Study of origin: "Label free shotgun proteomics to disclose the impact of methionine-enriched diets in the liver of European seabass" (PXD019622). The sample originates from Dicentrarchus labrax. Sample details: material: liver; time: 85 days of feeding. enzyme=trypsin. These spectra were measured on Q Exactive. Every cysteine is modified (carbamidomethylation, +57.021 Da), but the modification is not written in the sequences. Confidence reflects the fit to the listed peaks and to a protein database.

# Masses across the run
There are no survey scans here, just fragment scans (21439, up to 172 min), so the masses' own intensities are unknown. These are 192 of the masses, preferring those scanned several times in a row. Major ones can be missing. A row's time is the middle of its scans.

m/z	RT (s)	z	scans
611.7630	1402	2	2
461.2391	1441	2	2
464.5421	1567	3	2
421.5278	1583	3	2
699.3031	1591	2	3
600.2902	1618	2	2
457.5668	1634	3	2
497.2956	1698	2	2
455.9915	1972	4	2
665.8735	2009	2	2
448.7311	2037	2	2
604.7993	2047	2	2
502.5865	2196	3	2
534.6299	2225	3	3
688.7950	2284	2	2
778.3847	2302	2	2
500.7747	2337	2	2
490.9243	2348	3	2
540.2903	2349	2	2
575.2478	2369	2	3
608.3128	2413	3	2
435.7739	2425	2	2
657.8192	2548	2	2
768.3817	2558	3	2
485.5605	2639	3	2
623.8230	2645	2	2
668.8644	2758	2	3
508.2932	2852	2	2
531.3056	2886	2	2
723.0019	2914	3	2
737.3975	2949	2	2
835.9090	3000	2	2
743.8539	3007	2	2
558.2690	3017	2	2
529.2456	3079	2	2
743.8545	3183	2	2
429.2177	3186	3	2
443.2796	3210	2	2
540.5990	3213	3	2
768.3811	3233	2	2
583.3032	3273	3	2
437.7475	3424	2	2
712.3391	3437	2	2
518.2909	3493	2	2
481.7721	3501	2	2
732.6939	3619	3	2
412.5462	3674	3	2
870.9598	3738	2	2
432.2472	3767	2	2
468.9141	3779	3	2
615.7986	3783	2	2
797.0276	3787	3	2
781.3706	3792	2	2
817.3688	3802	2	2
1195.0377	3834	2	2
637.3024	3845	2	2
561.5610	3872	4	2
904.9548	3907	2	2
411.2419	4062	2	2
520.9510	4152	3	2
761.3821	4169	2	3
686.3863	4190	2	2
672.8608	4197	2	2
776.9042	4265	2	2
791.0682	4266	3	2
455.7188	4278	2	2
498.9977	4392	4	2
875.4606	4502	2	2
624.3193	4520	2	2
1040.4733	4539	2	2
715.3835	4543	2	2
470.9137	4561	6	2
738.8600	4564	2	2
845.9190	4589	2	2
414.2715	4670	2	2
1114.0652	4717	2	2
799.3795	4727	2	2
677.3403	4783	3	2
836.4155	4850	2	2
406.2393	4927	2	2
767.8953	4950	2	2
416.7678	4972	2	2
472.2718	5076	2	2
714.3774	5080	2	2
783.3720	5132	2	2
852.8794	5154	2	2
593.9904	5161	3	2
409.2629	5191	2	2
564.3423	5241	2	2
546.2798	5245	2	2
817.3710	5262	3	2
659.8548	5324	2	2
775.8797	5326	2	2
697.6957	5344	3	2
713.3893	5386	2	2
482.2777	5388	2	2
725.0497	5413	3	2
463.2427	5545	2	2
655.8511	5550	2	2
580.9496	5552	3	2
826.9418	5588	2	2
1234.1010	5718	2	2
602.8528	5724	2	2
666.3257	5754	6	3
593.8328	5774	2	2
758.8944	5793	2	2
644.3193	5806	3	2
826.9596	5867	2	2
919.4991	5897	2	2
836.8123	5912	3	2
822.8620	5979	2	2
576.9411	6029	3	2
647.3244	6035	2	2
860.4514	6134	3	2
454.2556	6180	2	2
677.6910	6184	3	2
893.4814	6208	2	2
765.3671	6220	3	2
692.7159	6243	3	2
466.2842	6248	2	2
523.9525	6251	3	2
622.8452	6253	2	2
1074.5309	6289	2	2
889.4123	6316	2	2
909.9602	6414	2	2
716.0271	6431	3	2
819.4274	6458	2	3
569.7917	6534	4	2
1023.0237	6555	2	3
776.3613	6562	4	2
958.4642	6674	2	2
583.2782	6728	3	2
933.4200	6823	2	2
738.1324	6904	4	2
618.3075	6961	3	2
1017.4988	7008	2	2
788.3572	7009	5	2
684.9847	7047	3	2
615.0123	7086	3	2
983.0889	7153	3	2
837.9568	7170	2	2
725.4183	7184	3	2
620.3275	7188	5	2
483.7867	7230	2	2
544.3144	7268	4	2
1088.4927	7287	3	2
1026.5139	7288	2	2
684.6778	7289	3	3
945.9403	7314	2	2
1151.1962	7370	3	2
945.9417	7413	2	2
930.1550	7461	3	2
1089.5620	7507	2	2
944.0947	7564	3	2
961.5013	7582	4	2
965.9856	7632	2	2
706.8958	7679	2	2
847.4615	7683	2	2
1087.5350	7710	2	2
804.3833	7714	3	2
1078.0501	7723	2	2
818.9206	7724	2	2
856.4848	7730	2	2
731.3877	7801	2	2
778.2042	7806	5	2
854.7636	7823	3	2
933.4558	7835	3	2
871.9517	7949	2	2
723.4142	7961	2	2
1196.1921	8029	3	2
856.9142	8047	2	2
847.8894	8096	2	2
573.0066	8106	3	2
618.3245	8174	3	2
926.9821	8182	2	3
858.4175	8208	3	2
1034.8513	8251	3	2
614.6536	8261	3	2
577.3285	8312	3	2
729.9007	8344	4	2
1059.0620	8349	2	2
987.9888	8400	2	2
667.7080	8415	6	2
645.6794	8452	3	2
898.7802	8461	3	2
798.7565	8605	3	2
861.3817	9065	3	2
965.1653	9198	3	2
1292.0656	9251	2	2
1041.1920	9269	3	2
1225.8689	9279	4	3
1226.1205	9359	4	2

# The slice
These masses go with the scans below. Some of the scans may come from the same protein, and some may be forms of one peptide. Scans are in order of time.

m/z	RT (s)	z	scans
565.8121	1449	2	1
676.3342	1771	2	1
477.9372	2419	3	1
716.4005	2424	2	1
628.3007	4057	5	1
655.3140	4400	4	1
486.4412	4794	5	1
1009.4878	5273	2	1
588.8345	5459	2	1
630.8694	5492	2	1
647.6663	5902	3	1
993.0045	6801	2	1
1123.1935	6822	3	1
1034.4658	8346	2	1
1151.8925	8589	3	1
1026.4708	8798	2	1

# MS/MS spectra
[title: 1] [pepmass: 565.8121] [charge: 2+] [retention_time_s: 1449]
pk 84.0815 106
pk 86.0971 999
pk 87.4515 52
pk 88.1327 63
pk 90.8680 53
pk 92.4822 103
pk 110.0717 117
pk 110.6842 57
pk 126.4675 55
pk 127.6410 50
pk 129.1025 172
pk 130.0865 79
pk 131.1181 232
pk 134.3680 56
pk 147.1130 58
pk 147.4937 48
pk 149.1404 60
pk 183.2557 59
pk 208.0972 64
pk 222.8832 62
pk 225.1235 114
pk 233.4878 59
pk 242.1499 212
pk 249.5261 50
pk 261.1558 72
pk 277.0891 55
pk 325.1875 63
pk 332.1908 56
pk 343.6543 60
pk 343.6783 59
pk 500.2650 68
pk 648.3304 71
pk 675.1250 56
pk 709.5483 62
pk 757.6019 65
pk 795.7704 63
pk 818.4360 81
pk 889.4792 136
Fragment annotation:
147.1130 → y1 +K
261.1558 → y2 +N
332.1908 → y3 +A
648.3304 → y6 +TNT
818.4360 → y8 +GL
889.4792 → y9 +A
242.1499 → b2 +IQ
129.1025 → y1-H2O
130.0865 → y1-NH3
500.2650 → y10-H2O++
225.1235 → b2-NH3
84.0815 → immonium K-NH3
86.0971 → immonium L/I
Match: IQAGLTNTANK (99%)
Source protein: Dynactin subunit 3 (dctn3, A0A8C4FG87)

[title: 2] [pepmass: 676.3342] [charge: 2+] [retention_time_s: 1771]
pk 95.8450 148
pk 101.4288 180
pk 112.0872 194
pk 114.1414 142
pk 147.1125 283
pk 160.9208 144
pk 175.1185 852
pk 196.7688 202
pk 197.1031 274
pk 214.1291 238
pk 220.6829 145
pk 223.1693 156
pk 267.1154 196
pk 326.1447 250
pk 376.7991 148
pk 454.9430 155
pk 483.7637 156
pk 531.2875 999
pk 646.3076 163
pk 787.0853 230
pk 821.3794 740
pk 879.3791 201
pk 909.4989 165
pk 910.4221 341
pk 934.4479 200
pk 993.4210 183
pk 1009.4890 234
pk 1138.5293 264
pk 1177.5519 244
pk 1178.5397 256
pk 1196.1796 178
Fragment annotation:
175.1185 → y1 +R
531.2875 → y4 +LQD
646.3076 → y5 +D
910.4221 → y7 +TY
1009.4890 → y8 +V
1138.5293 → y9 +E
214.1291 → b2 +GR
821.3794 → b7
934.4479 → b8 +L
1177.5519 → b10 +QD
197.1031 → b2-NH3
326.1447 → b3-NH3
112.0872 → immonium R-NH3
Match: GREVTYDLQDR (99%)
Source protein: glycine hydroxymethyltransferase (LOC127377667, A0A8C4H6A7)

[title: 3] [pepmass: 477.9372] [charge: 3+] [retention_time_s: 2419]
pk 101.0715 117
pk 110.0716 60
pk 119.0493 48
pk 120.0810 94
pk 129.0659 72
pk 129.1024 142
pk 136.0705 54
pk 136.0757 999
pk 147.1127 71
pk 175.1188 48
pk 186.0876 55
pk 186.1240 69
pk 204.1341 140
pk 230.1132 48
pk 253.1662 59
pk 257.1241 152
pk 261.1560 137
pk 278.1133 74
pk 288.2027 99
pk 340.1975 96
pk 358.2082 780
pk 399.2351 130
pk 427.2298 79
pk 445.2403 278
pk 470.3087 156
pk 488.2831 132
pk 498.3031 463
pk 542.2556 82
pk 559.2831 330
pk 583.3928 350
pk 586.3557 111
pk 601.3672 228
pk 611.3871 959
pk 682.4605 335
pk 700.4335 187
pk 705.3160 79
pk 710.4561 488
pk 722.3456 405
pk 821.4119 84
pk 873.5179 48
Fragment annotation:
147.1127 → y1 +K
204.1341 → y2 +G
261.1560 → y3 +G
358.2082 → y4 +P
445.2403 → y5 +S
559.2831 → y6 +N
722.3456 → y7 +Y
821.4119 → y8 +V
399.2351 → b3 +LRE
498.3031 → b4 +V
611.3871 → b5 +L
710.4561 → b6 +V
873.5179 → b7 +Y
129.1024 → y1-H2O
186.1240 → y2-H2O
340.1975 → y4-H2O
427.2298 → y5-H2O
542.2556 → y6-NH3
705.3160 → y7-NH3
253.1662 → b2-NH3
470.3087 → a4
583.3928 → a5
682.4605 → a6
278.1133 → internal-YN
136.0757 → immonium Y
Match: LREVLVYNSPGGK (99%)
Source protein: Farnesyl pyrophosphate synthase (fdps, A0A8C4EZ64)
Probable second peptide in the scan: AGQVIAEIR/2 at m/z 478.78, with b2 129.0659, y1 175.1188, b3 257.1241, y2 288.2027, y4 488.2831, y5 601.3672, y6 700.4335

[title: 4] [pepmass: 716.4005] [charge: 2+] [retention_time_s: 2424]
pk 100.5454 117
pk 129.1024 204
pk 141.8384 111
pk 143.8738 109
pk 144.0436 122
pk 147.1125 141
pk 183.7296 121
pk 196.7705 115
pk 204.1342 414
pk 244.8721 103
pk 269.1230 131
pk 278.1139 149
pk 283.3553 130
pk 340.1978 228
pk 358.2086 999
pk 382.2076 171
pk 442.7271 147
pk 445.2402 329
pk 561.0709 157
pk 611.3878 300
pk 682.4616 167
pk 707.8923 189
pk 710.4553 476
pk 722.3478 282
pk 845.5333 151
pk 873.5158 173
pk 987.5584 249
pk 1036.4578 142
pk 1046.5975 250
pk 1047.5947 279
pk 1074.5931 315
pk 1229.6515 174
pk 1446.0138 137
The same neutral mass as scan 3, at another charge and at about the same time. Recurring here: scan 3's b5, b6, b7, y1, y2, y4, y5 and y7.
Fragment annotation:
147.1125 → y1 +K
204.1342 → y2 +G
358.2086 → y4 +PG
445.2402 → y5 +S
722.3478 → y7 +YN
611.3878 → b5
710.4553 → b6 +V
873.5158 → b7 +Y
987.5584 → b8 +N
1074.5931 → b9 +S
129.1024 → y1-H2O
340.1978 → y4-H2O
382.2076 → b3-NH3
682.4616 → a6
1046.5975 → a9
707.8923 → p-NH3++
278.1139 → internal-YN
1047.5947 → a9 13C
Match: LREVLVYNSPGGK (99%)
Source protein: Farnesyl pyrophosphate synthase (fdps, A0A8C4EZ64)

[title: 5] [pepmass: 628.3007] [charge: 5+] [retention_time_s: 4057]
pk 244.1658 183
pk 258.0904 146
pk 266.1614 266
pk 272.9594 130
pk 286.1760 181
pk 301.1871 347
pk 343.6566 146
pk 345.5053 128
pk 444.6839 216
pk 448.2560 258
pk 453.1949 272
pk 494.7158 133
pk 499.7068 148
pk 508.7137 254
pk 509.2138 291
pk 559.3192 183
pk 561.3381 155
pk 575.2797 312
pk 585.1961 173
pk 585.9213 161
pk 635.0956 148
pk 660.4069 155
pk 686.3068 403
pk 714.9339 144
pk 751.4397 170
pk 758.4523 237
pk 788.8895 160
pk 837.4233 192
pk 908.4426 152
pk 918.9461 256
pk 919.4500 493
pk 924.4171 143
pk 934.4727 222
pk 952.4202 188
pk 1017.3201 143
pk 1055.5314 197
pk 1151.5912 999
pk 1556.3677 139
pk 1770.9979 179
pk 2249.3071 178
Fragment annotation:
244.1658 → y2 +PK
301.1871 → y3 +G
448.2560 → y4 +F
561.3381 → y5 +L
660.4069 → y6 +V
1151.5912 → y10
788.8895 → y13++ +CHK
918.9461 → y15++ +PY
286.1760 → b3 +TLA
686.3068 → internal-PYCHK
919.4500 → y15++ 13C
Match: TLAPGSHAEHDGQPYCHKPCYAVLFGPK (90%)
Source protein: Cysteine-rich protein 2 (A0A8C4F349)

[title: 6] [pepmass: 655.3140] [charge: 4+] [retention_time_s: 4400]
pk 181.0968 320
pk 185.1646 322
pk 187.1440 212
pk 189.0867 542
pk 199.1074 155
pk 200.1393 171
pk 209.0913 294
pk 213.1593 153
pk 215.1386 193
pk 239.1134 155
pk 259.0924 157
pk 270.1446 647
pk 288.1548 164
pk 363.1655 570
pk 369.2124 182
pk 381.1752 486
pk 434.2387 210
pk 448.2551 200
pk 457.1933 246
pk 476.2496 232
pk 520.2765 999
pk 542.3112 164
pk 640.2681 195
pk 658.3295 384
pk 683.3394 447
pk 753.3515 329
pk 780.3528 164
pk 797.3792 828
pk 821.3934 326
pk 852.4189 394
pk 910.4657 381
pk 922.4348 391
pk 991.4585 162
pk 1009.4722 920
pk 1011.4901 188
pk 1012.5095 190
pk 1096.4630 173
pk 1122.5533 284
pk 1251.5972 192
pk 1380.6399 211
Fragment annotation:
434.2387 → y3 +TWK
658.3295 → y5 +SH
821.3934 → y6 +Y
922.4348 → y7 +T
1009.4722 → y8 +S
1122.5533 → y9 +L
1251.5972 → y10 +E
1380.6399 → y11 +E
189.0867 → b2 +ST
288.1548 → b3 +V
991.4585 → y8-H2O
270.1446 → b3-H2O
457.1933 → internal-PTEE
Match: STVISEHTANPTEELSTYSHTWK (90%)
Source protein: F-box only protein 50 (nccrp1, A0A8P4KRH4)

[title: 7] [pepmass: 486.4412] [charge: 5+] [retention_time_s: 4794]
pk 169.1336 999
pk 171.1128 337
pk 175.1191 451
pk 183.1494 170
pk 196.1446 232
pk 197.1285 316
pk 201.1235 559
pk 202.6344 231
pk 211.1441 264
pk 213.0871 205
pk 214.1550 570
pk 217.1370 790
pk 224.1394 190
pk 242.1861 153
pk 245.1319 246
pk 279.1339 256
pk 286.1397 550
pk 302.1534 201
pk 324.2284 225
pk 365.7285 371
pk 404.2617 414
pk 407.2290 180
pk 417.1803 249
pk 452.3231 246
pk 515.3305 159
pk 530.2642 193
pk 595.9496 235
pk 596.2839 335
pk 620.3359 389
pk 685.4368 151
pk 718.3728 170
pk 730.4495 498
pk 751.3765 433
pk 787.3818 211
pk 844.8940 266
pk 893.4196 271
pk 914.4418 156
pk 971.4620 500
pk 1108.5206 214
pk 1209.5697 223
Fragment annotation:
175.1191 → y1 +R
404.2617 → y3 +TK
202.6344 → y3++
620.3359 → y5 +TD
751.3765 → y6 +M
914.4418 → y7 +Y
971.4620 → y8 +G
1108.5206 → y9 +H
1209.5697 → y10 +T
787.3818 → y14++
844.8940 → y15++ +D
893.4196 → y16++ +P
595.9496 → y16+++
245.1319 → b2 +IM
302.1534 → b3 +G
530.2642 → b5 +LD
596.2839 → y10-H2O++
217.1370 → a2
171.1128 → internal-GL
183.1494 → internal-LP-CO
211.1441 → internal-LP
213.0871 → internal-PD
286.1397 → internal-GLD
417.1803 → internal-MGLD
Match: IMGLDLPDGGHLTHGYMTDTKR (99%)
Source protein: glycine hydroxymethyltransferase (LOC127377667, A0A8C4H6A7)

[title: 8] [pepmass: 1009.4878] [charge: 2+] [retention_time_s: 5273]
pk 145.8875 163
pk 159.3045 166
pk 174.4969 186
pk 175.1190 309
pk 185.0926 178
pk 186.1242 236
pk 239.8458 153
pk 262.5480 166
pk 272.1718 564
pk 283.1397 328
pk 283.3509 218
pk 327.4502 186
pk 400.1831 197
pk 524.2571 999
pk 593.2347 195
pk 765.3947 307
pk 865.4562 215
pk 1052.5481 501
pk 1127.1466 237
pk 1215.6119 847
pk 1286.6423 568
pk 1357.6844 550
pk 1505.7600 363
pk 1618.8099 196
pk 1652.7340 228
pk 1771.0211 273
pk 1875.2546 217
Fragment annotation:
175.1190 → y1 +R
524.2571 → y4 +PHD
765.3947 → y6 +LQ
1052.5481 → y9 +TSV
1215.6119 → y10 +Y
1286.6423 → y11 +A
1357.6844 → y12 +A
1618.8099 → y14 +NF
400.1831 → b5
185.0926 → internal-SP
283.1397 → internal-PAN
Match: SGSPANFAAYTSVLQPHDR (90%)
Source protein: glycine hydroxymethyltransferase (LOC127377667, A0A8C4H6A7)

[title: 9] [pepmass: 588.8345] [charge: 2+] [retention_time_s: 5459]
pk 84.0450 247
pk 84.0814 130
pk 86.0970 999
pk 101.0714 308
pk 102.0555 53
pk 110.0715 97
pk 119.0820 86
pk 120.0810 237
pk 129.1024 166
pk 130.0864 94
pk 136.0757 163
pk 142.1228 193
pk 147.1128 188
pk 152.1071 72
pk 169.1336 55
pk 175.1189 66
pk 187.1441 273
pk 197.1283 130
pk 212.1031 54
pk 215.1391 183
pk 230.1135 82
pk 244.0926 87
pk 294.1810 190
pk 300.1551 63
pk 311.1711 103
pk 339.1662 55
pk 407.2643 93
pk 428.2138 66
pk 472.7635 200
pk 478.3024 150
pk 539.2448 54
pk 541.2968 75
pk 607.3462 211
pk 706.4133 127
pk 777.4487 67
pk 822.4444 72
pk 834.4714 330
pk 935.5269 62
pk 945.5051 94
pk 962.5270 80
Fragment annotation:
147.1128 → y1 +K
294.1810 → y2 +F
407.2643 → y3 +L
478.3024 → y4 +A
607.3462 → y5 +E
706.4133 → y6 +V
777.4487 → y7 +A
834.4714 → y8 +G
962.5270 → y9 +Q
215.1391 → b2 +LT
129.1024 → y1-H2O
130.0864 → y1-NH3
945.5051 → y9-NH3
472.7635 → y9-H2O++
197.1283 → b2-H2O
187.1441 → a2
212.1031 → internal-TQ-H2O
230.1135 → internal-TQ
300.1551 → internal-AVE
84.0450 → immonium E-H2O
84.0814 → immonium K-NH3
86.0970 → immonium L/I
101.0714 → immonium Q
102.0555 → immonium E
120.0810 → immonium F
Match: LTQGAVEALFK (99%)
Source protein: Replication protein A subunit (LOC127364283, A0A8C4IKX8)

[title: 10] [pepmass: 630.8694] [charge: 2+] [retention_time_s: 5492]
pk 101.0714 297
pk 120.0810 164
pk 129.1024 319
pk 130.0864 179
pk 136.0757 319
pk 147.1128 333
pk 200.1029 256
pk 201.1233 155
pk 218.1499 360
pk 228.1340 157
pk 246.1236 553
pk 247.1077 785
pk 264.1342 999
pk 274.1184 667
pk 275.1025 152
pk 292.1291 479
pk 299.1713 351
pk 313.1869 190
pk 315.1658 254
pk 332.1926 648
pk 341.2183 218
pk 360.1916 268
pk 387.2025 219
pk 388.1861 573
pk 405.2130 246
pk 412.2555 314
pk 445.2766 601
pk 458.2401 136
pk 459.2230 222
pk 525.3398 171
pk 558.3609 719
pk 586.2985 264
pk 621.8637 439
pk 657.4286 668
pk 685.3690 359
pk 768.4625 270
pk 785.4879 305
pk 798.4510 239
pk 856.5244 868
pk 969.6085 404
Fragment annotation:
147.1128 → y1 +K
218.1499 → y2 +A
332.1926 → y3 +N
445.2766 → y4 +L
558.3609 → y5 +L
657.4286 → y6 +V
785.4879 → y7 +Q
856.5244 → y8 +A
969.6085 → y9 +I
292.1291 → b2 +QY
405.2130 → b3 +I
129.1024 → y1-H2O
130.0864 → y1-NH3
201.1233 → y2-NH3
315.1658 → y3-NH3
768.4625 → y7-NH3
274.1184 → b2-H2O
275.1025 → b2-NH3
387.2025 → b3-H2O
388.1861 → b3-NH3
458.2401 → b4-H2O
459.2230 → b4-NH3
586.2985 → b5-H2O
685.3690 → b6-H2O
798.4510 → b7-H2O
101.0714 → a1
264.1342 → a2
621.8637 → p-H2O++
200.1029 → internal-AQ
228.1340 → internal-QV
299.1713 → internal-AQV
313.1869 → internal-IAQ
341.2183 → internal-QVL
412.2555 → internal-IAQV
136.0757 → immonium Y
Match: QYIAQVLLNAK (99%)
Source protein: glycine hydroxymethyltransferase (LOC127377667, A0A8C4H6A7)

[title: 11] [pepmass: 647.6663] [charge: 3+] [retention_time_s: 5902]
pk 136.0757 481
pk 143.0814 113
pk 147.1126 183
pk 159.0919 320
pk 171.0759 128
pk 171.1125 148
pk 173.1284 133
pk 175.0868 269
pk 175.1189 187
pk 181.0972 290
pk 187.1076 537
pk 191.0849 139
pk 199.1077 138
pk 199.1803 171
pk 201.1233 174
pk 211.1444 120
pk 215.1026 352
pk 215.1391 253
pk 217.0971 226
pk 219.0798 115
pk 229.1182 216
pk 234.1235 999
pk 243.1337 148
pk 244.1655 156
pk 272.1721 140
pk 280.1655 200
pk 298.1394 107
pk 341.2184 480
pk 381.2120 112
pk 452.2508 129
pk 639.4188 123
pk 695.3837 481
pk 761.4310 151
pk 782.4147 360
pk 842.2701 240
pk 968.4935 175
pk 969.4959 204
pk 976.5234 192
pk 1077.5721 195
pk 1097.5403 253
Fragment annotation:
147.1126 → y1 +K
695.3837 → y6
782.4147 → y7 +S
968.4935 → y8 +W
1097.5403 → y9 +E
234.1235 → a2
159.0919 → immonium W
969.4959 → y8 13C
Match: NFPTVTALEWSPSHNLK (90%)
Source protein: WD repeat-containing protein 11 (wdr11, A0A8C4FGV2)

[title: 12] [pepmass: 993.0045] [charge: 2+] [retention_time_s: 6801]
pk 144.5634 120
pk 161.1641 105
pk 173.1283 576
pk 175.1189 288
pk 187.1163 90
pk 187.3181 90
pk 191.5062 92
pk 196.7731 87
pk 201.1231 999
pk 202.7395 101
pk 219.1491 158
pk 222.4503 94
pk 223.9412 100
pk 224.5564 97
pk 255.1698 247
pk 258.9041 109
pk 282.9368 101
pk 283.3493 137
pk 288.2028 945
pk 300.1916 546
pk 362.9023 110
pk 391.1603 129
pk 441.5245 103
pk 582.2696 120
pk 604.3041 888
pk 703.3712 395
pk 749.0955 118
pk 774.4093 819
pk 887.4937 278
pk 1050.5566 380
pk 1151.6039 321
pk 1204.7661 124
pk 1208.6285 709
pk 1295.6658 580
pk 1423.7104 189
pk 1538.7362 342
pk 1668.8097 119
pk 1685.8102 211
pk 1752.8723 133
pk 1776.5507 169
Fragment annotation:
175.1189 → y1 +R
288.2028 → y2 +I
604.3041 → y6
703.3712 → y7 +V
774.4093 → y8 +A
887.4937 → y9 +L
1050.5566 → y10 +Y
1151.6039 → y11 +T
1208.6285 → y12 +G
1295.6658 → y13 +S
1423.7104 → y14 +Q
1538.7362 → y15 +D
1685.8102 → y16 +F
201.1231 → b2 +SL
300.1916 → b3 +V
173.1283 → a2
391.1603 → internal-FDQ
Match: SLVFDQSGTYLAVGGSDIR (99%)
Source protein: Pre-mRNA-processing factor 19 (prpf19, A0A8P4GTV2)

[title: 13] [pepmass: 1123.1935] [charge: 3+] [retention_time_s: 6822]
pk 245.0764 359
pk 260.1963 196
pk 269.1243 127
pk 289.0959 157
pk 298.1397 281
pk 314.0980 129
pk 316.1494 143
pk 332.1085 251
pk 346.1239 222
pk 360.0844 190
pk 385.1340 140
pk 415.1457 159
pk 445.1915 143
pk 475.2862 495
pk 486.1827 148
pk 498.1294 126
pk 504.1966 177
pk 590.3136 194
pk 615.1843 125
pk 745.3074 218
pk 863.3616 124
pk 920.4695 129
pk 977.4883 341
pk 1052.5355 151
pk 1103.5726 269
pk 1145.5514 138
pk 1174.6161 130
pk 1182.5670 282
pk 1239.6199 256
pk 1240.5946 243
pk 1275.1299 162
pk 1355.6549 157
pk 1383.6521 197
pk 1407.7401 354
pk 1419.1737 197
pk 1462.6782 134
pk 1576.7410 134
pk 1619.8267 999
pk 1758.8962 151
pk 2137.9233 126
Fragment annotation:
260.1963 → y2 +IK
475.2862 → y4 +SQ
590.3136 → y5 +D
920.4695 → y9
977.4883 → y10 +G
1407.7401 → y14
1619.8267 → y16 +PD
1182.5670 → y22++
316.1494 → b3 +VTD
445.1915 → b4 +E
298.1397 → b3-H2O
245.0764 → internal-DE
289.0959 → internal-AGC
314.0980 → internal-DES-H2O
332.1085 → internal-DES
346.1239 → internal-TDE
Match: VTDESAGCALTCAQFHPDGLIFGTGTADSQIK (90%)
Source protein: Pre-mRNA-processing factor 19 (prpf19, A0A8P4GTV2)

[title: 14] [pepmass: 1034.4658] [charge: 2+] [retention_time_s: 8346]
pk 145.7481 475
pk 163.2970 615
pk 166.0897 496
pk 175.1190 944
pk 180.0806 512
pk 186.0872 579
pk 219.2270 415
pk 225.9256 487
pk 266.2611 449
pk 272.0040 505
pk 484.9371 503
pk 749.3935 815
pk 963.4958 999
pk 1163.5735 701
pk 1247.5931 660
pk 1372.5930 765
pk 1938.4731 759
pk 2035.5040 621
Fragment annotation:
175.1190 → y1 +R
749.3935 → y6
963.4958 → y8 +DV
1163.5735 → y10 +AE
186.0872 → b2 +GQ
1247.5931 → y11-NH3
Match: GQEDLM(ox)NTAEDVADQFLR (90%)
Source protein: Surfeit locus protein 4 (surf4, A0A8C4DFE1)

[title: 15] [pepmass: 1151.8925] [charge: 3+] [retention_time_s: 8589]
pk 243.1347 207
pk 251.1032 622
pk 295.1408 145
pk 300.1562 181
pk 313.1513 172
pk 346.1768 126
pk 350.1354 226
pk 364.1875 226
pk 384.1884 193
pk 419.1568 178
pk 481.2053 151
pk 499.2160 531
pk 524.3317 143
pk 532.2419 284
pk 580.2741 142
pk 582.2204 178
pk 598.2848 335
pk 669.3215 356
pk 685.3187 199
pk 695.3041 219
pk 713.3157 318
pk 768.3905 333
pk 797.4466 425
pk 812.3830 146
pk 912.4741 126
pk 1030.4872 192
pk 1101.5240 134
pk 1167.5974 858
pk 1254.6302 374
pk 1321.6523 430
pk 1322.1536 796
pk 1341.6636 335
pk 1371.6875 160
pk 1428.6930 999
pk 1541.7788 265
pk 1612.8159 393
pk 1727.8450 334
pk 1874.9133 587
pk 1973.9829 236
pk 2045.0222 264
Fragment annotation:
524.3317 → y4
797.4466 → y6 +LC
912.4741 → y7 +D
1167.5974 → y10 +PSA
1254.6302 → y11 +S
1341.6636 → y12 +S
1428.6930 → y13 +S
1541.7788 → y14 +I
1612.8159 → y15 +A
1727.8450 → y16 +D
1874.9133 → y17 +F
1973.9829 → y18 +V
2045.0222 → y19 +A
1321.6523 → y25++
251.1032 → b2 +SY
364.1875 → b3 +I
713.3157 → b6 +EGY
812.3830 → b7 +V
346.1768 → b3-H2O
532.2419 → b5-H2O
695.3041 → b6-H2O
685.3187 → a6
243.1347 → internal-IE
295.1408 → internal-PSQ-H2O
300.1562 → internal-IEG
313.1513 → internal-PSQ
350.1354 → internal-EGY
384.1884 → internal-PSQA
499.2160 → internal-PSQAD
598.2848 → internal-PSQADV
1322.1536 → y25++ 13C
Match: SYIEGYVPSQADVAVFDAISSSPSADLCHVLR (99%)
Source protein: Elongation factor 1-beta (A0A8P4K9Q3)

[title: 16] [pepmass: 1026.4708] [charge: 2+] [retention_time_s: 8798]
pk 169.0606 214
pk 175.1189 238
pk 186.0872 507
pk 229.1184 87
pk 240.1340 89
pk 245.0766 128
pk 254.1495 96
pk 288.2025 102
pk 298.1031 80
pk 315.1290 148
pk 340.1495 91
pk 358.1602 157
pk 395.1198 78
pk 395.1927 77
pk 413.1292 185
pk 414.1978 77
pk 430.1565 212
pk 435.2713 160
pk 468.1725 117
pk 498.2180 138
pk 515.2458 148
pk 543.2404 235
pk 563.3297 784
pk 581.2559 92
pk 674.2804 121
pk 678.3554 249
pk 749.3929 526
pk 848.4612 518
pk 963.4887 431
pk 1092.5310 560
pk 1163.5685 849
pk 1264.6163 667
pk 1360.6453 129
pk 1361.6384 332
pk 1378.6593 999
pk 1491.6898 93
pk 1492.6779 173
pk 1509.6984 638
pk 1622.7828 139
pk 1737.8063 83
Relative to scan 14, the neutral mass is about 15.99 Da lighter. Shared peaks include scan 14's b2, y1, y6, y8 and y10.
Fragment annotation:
175.1189 → y1 +R
288.2025 → y2 +L
435.2713 → y3 +F
563.3297 → y4 +Q
678.3554 → y5 +D
749.3929 → y6 +A
848.4612 → y7 +V
963.4887 → y8 +D
1092.5310 → y9 +E
1163.5685 → y10 +A
1264.6163 → y11 +T
1378.6593 → y12 +N
1509.6984 → y13 +M
1622.7828 → y14 +L
1737.8063 → y15 +D
186.0872 → b2 +GQ
315.1290 → b3 +E
430.1565 → b4 +D
543.2404 → b5 +L
674.2804 → b6 +M
1360.6453 → y12-H2O
1361.6384 → y12-NH3
1491.6898 → y13-H2O
1492.6779 → y13-NH3
169.0606 → b2-NH3
298.1031 → b3-NH3
413.1292 → b4-NH3
515.2458 → a5
229.1184 → internal-DL
245.0766 → internal-ED
340.1495 → internal-EDL-H2O
358.1602 → internal-EDL
414.1978 → internal-VADQ
Match: GQEDLMNTAEDVADQFLR (99%)
Source protein: Surfeit locus protein 4 (surf4, A0A8C4DFE1)

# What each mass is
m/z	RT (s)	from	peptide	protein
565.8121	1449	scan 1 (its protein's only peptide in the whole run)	IQAGLTNTANK	dctn3 (rests on one peptide)
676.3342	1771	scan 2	GREVTYDLQDR	glycine hydroxymethyltransferase (A0A8C4H6A7)
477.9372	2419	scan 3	LREVLVYNSPGGK	fdps
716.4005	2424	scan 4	LREVLVYNSPGGK	fdps
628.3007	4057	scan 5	TLAPGSHAEHDGQPYCHKPCYAVLFGPK	Cysteine-rich protein 2 (A0A8C4F349)
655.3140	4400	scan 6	STVISEHTANPTEELSTYSHTWK	nccrp1
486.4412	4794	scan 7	IMGLDLPDGGHLTHGYMTDTKR	glycine hydroxymethyltransferase (A0A8C4H6A7)
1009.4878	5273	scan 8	SGSPANFAAYTSVLQPHDR	glycine hydroxymethyltransferase (A0A8C4H6A7)
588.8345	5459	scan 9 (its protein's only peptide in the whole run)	LTQGAVEALFK	Replication protein A subunit (A0A8C4IKX8) (rests on one peptide)
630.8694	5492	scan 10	QYIAQVLLNAK	glycine hydroxymethyltransferase (A0A8C4H6A7)
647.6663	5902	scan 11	NFPTVTALEWSPSHNLK	wdr11
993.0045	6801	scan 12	SLVFDQSGTYLAVGGSDIR	prpf19
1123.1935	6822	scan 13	VTDESAGCALTCAQFHPDGLIFGTGTADSQIK	prpf19
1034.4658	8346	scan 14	GQEDLM(ox)NTAEDVADQFLR	surf4
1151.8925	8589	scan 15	SYIEGYVPSQADVAVFDAISSSPSADLCHVLR	Elongation factor 1-beta (A0A8P4K9Q3)
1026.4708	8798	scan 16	GQEDLMNTAEDVADQFLR	surf4

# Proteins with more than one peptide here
- Scans 2, 7, 8 and 10: 4 peptides of glycine hydroxymethyltransferase (LOC127377667, A0A8C4H6A7). These scans cover residues 141-181, 302-312 and 347-357 of its 502 residues.
- Scans 12 and 13: 2 peptides of Pre-mRNA-processing factor 19 (prpf19, A0A8P4GTV2). These scans cover residues 345-376 and 441-459 of its 541 residues.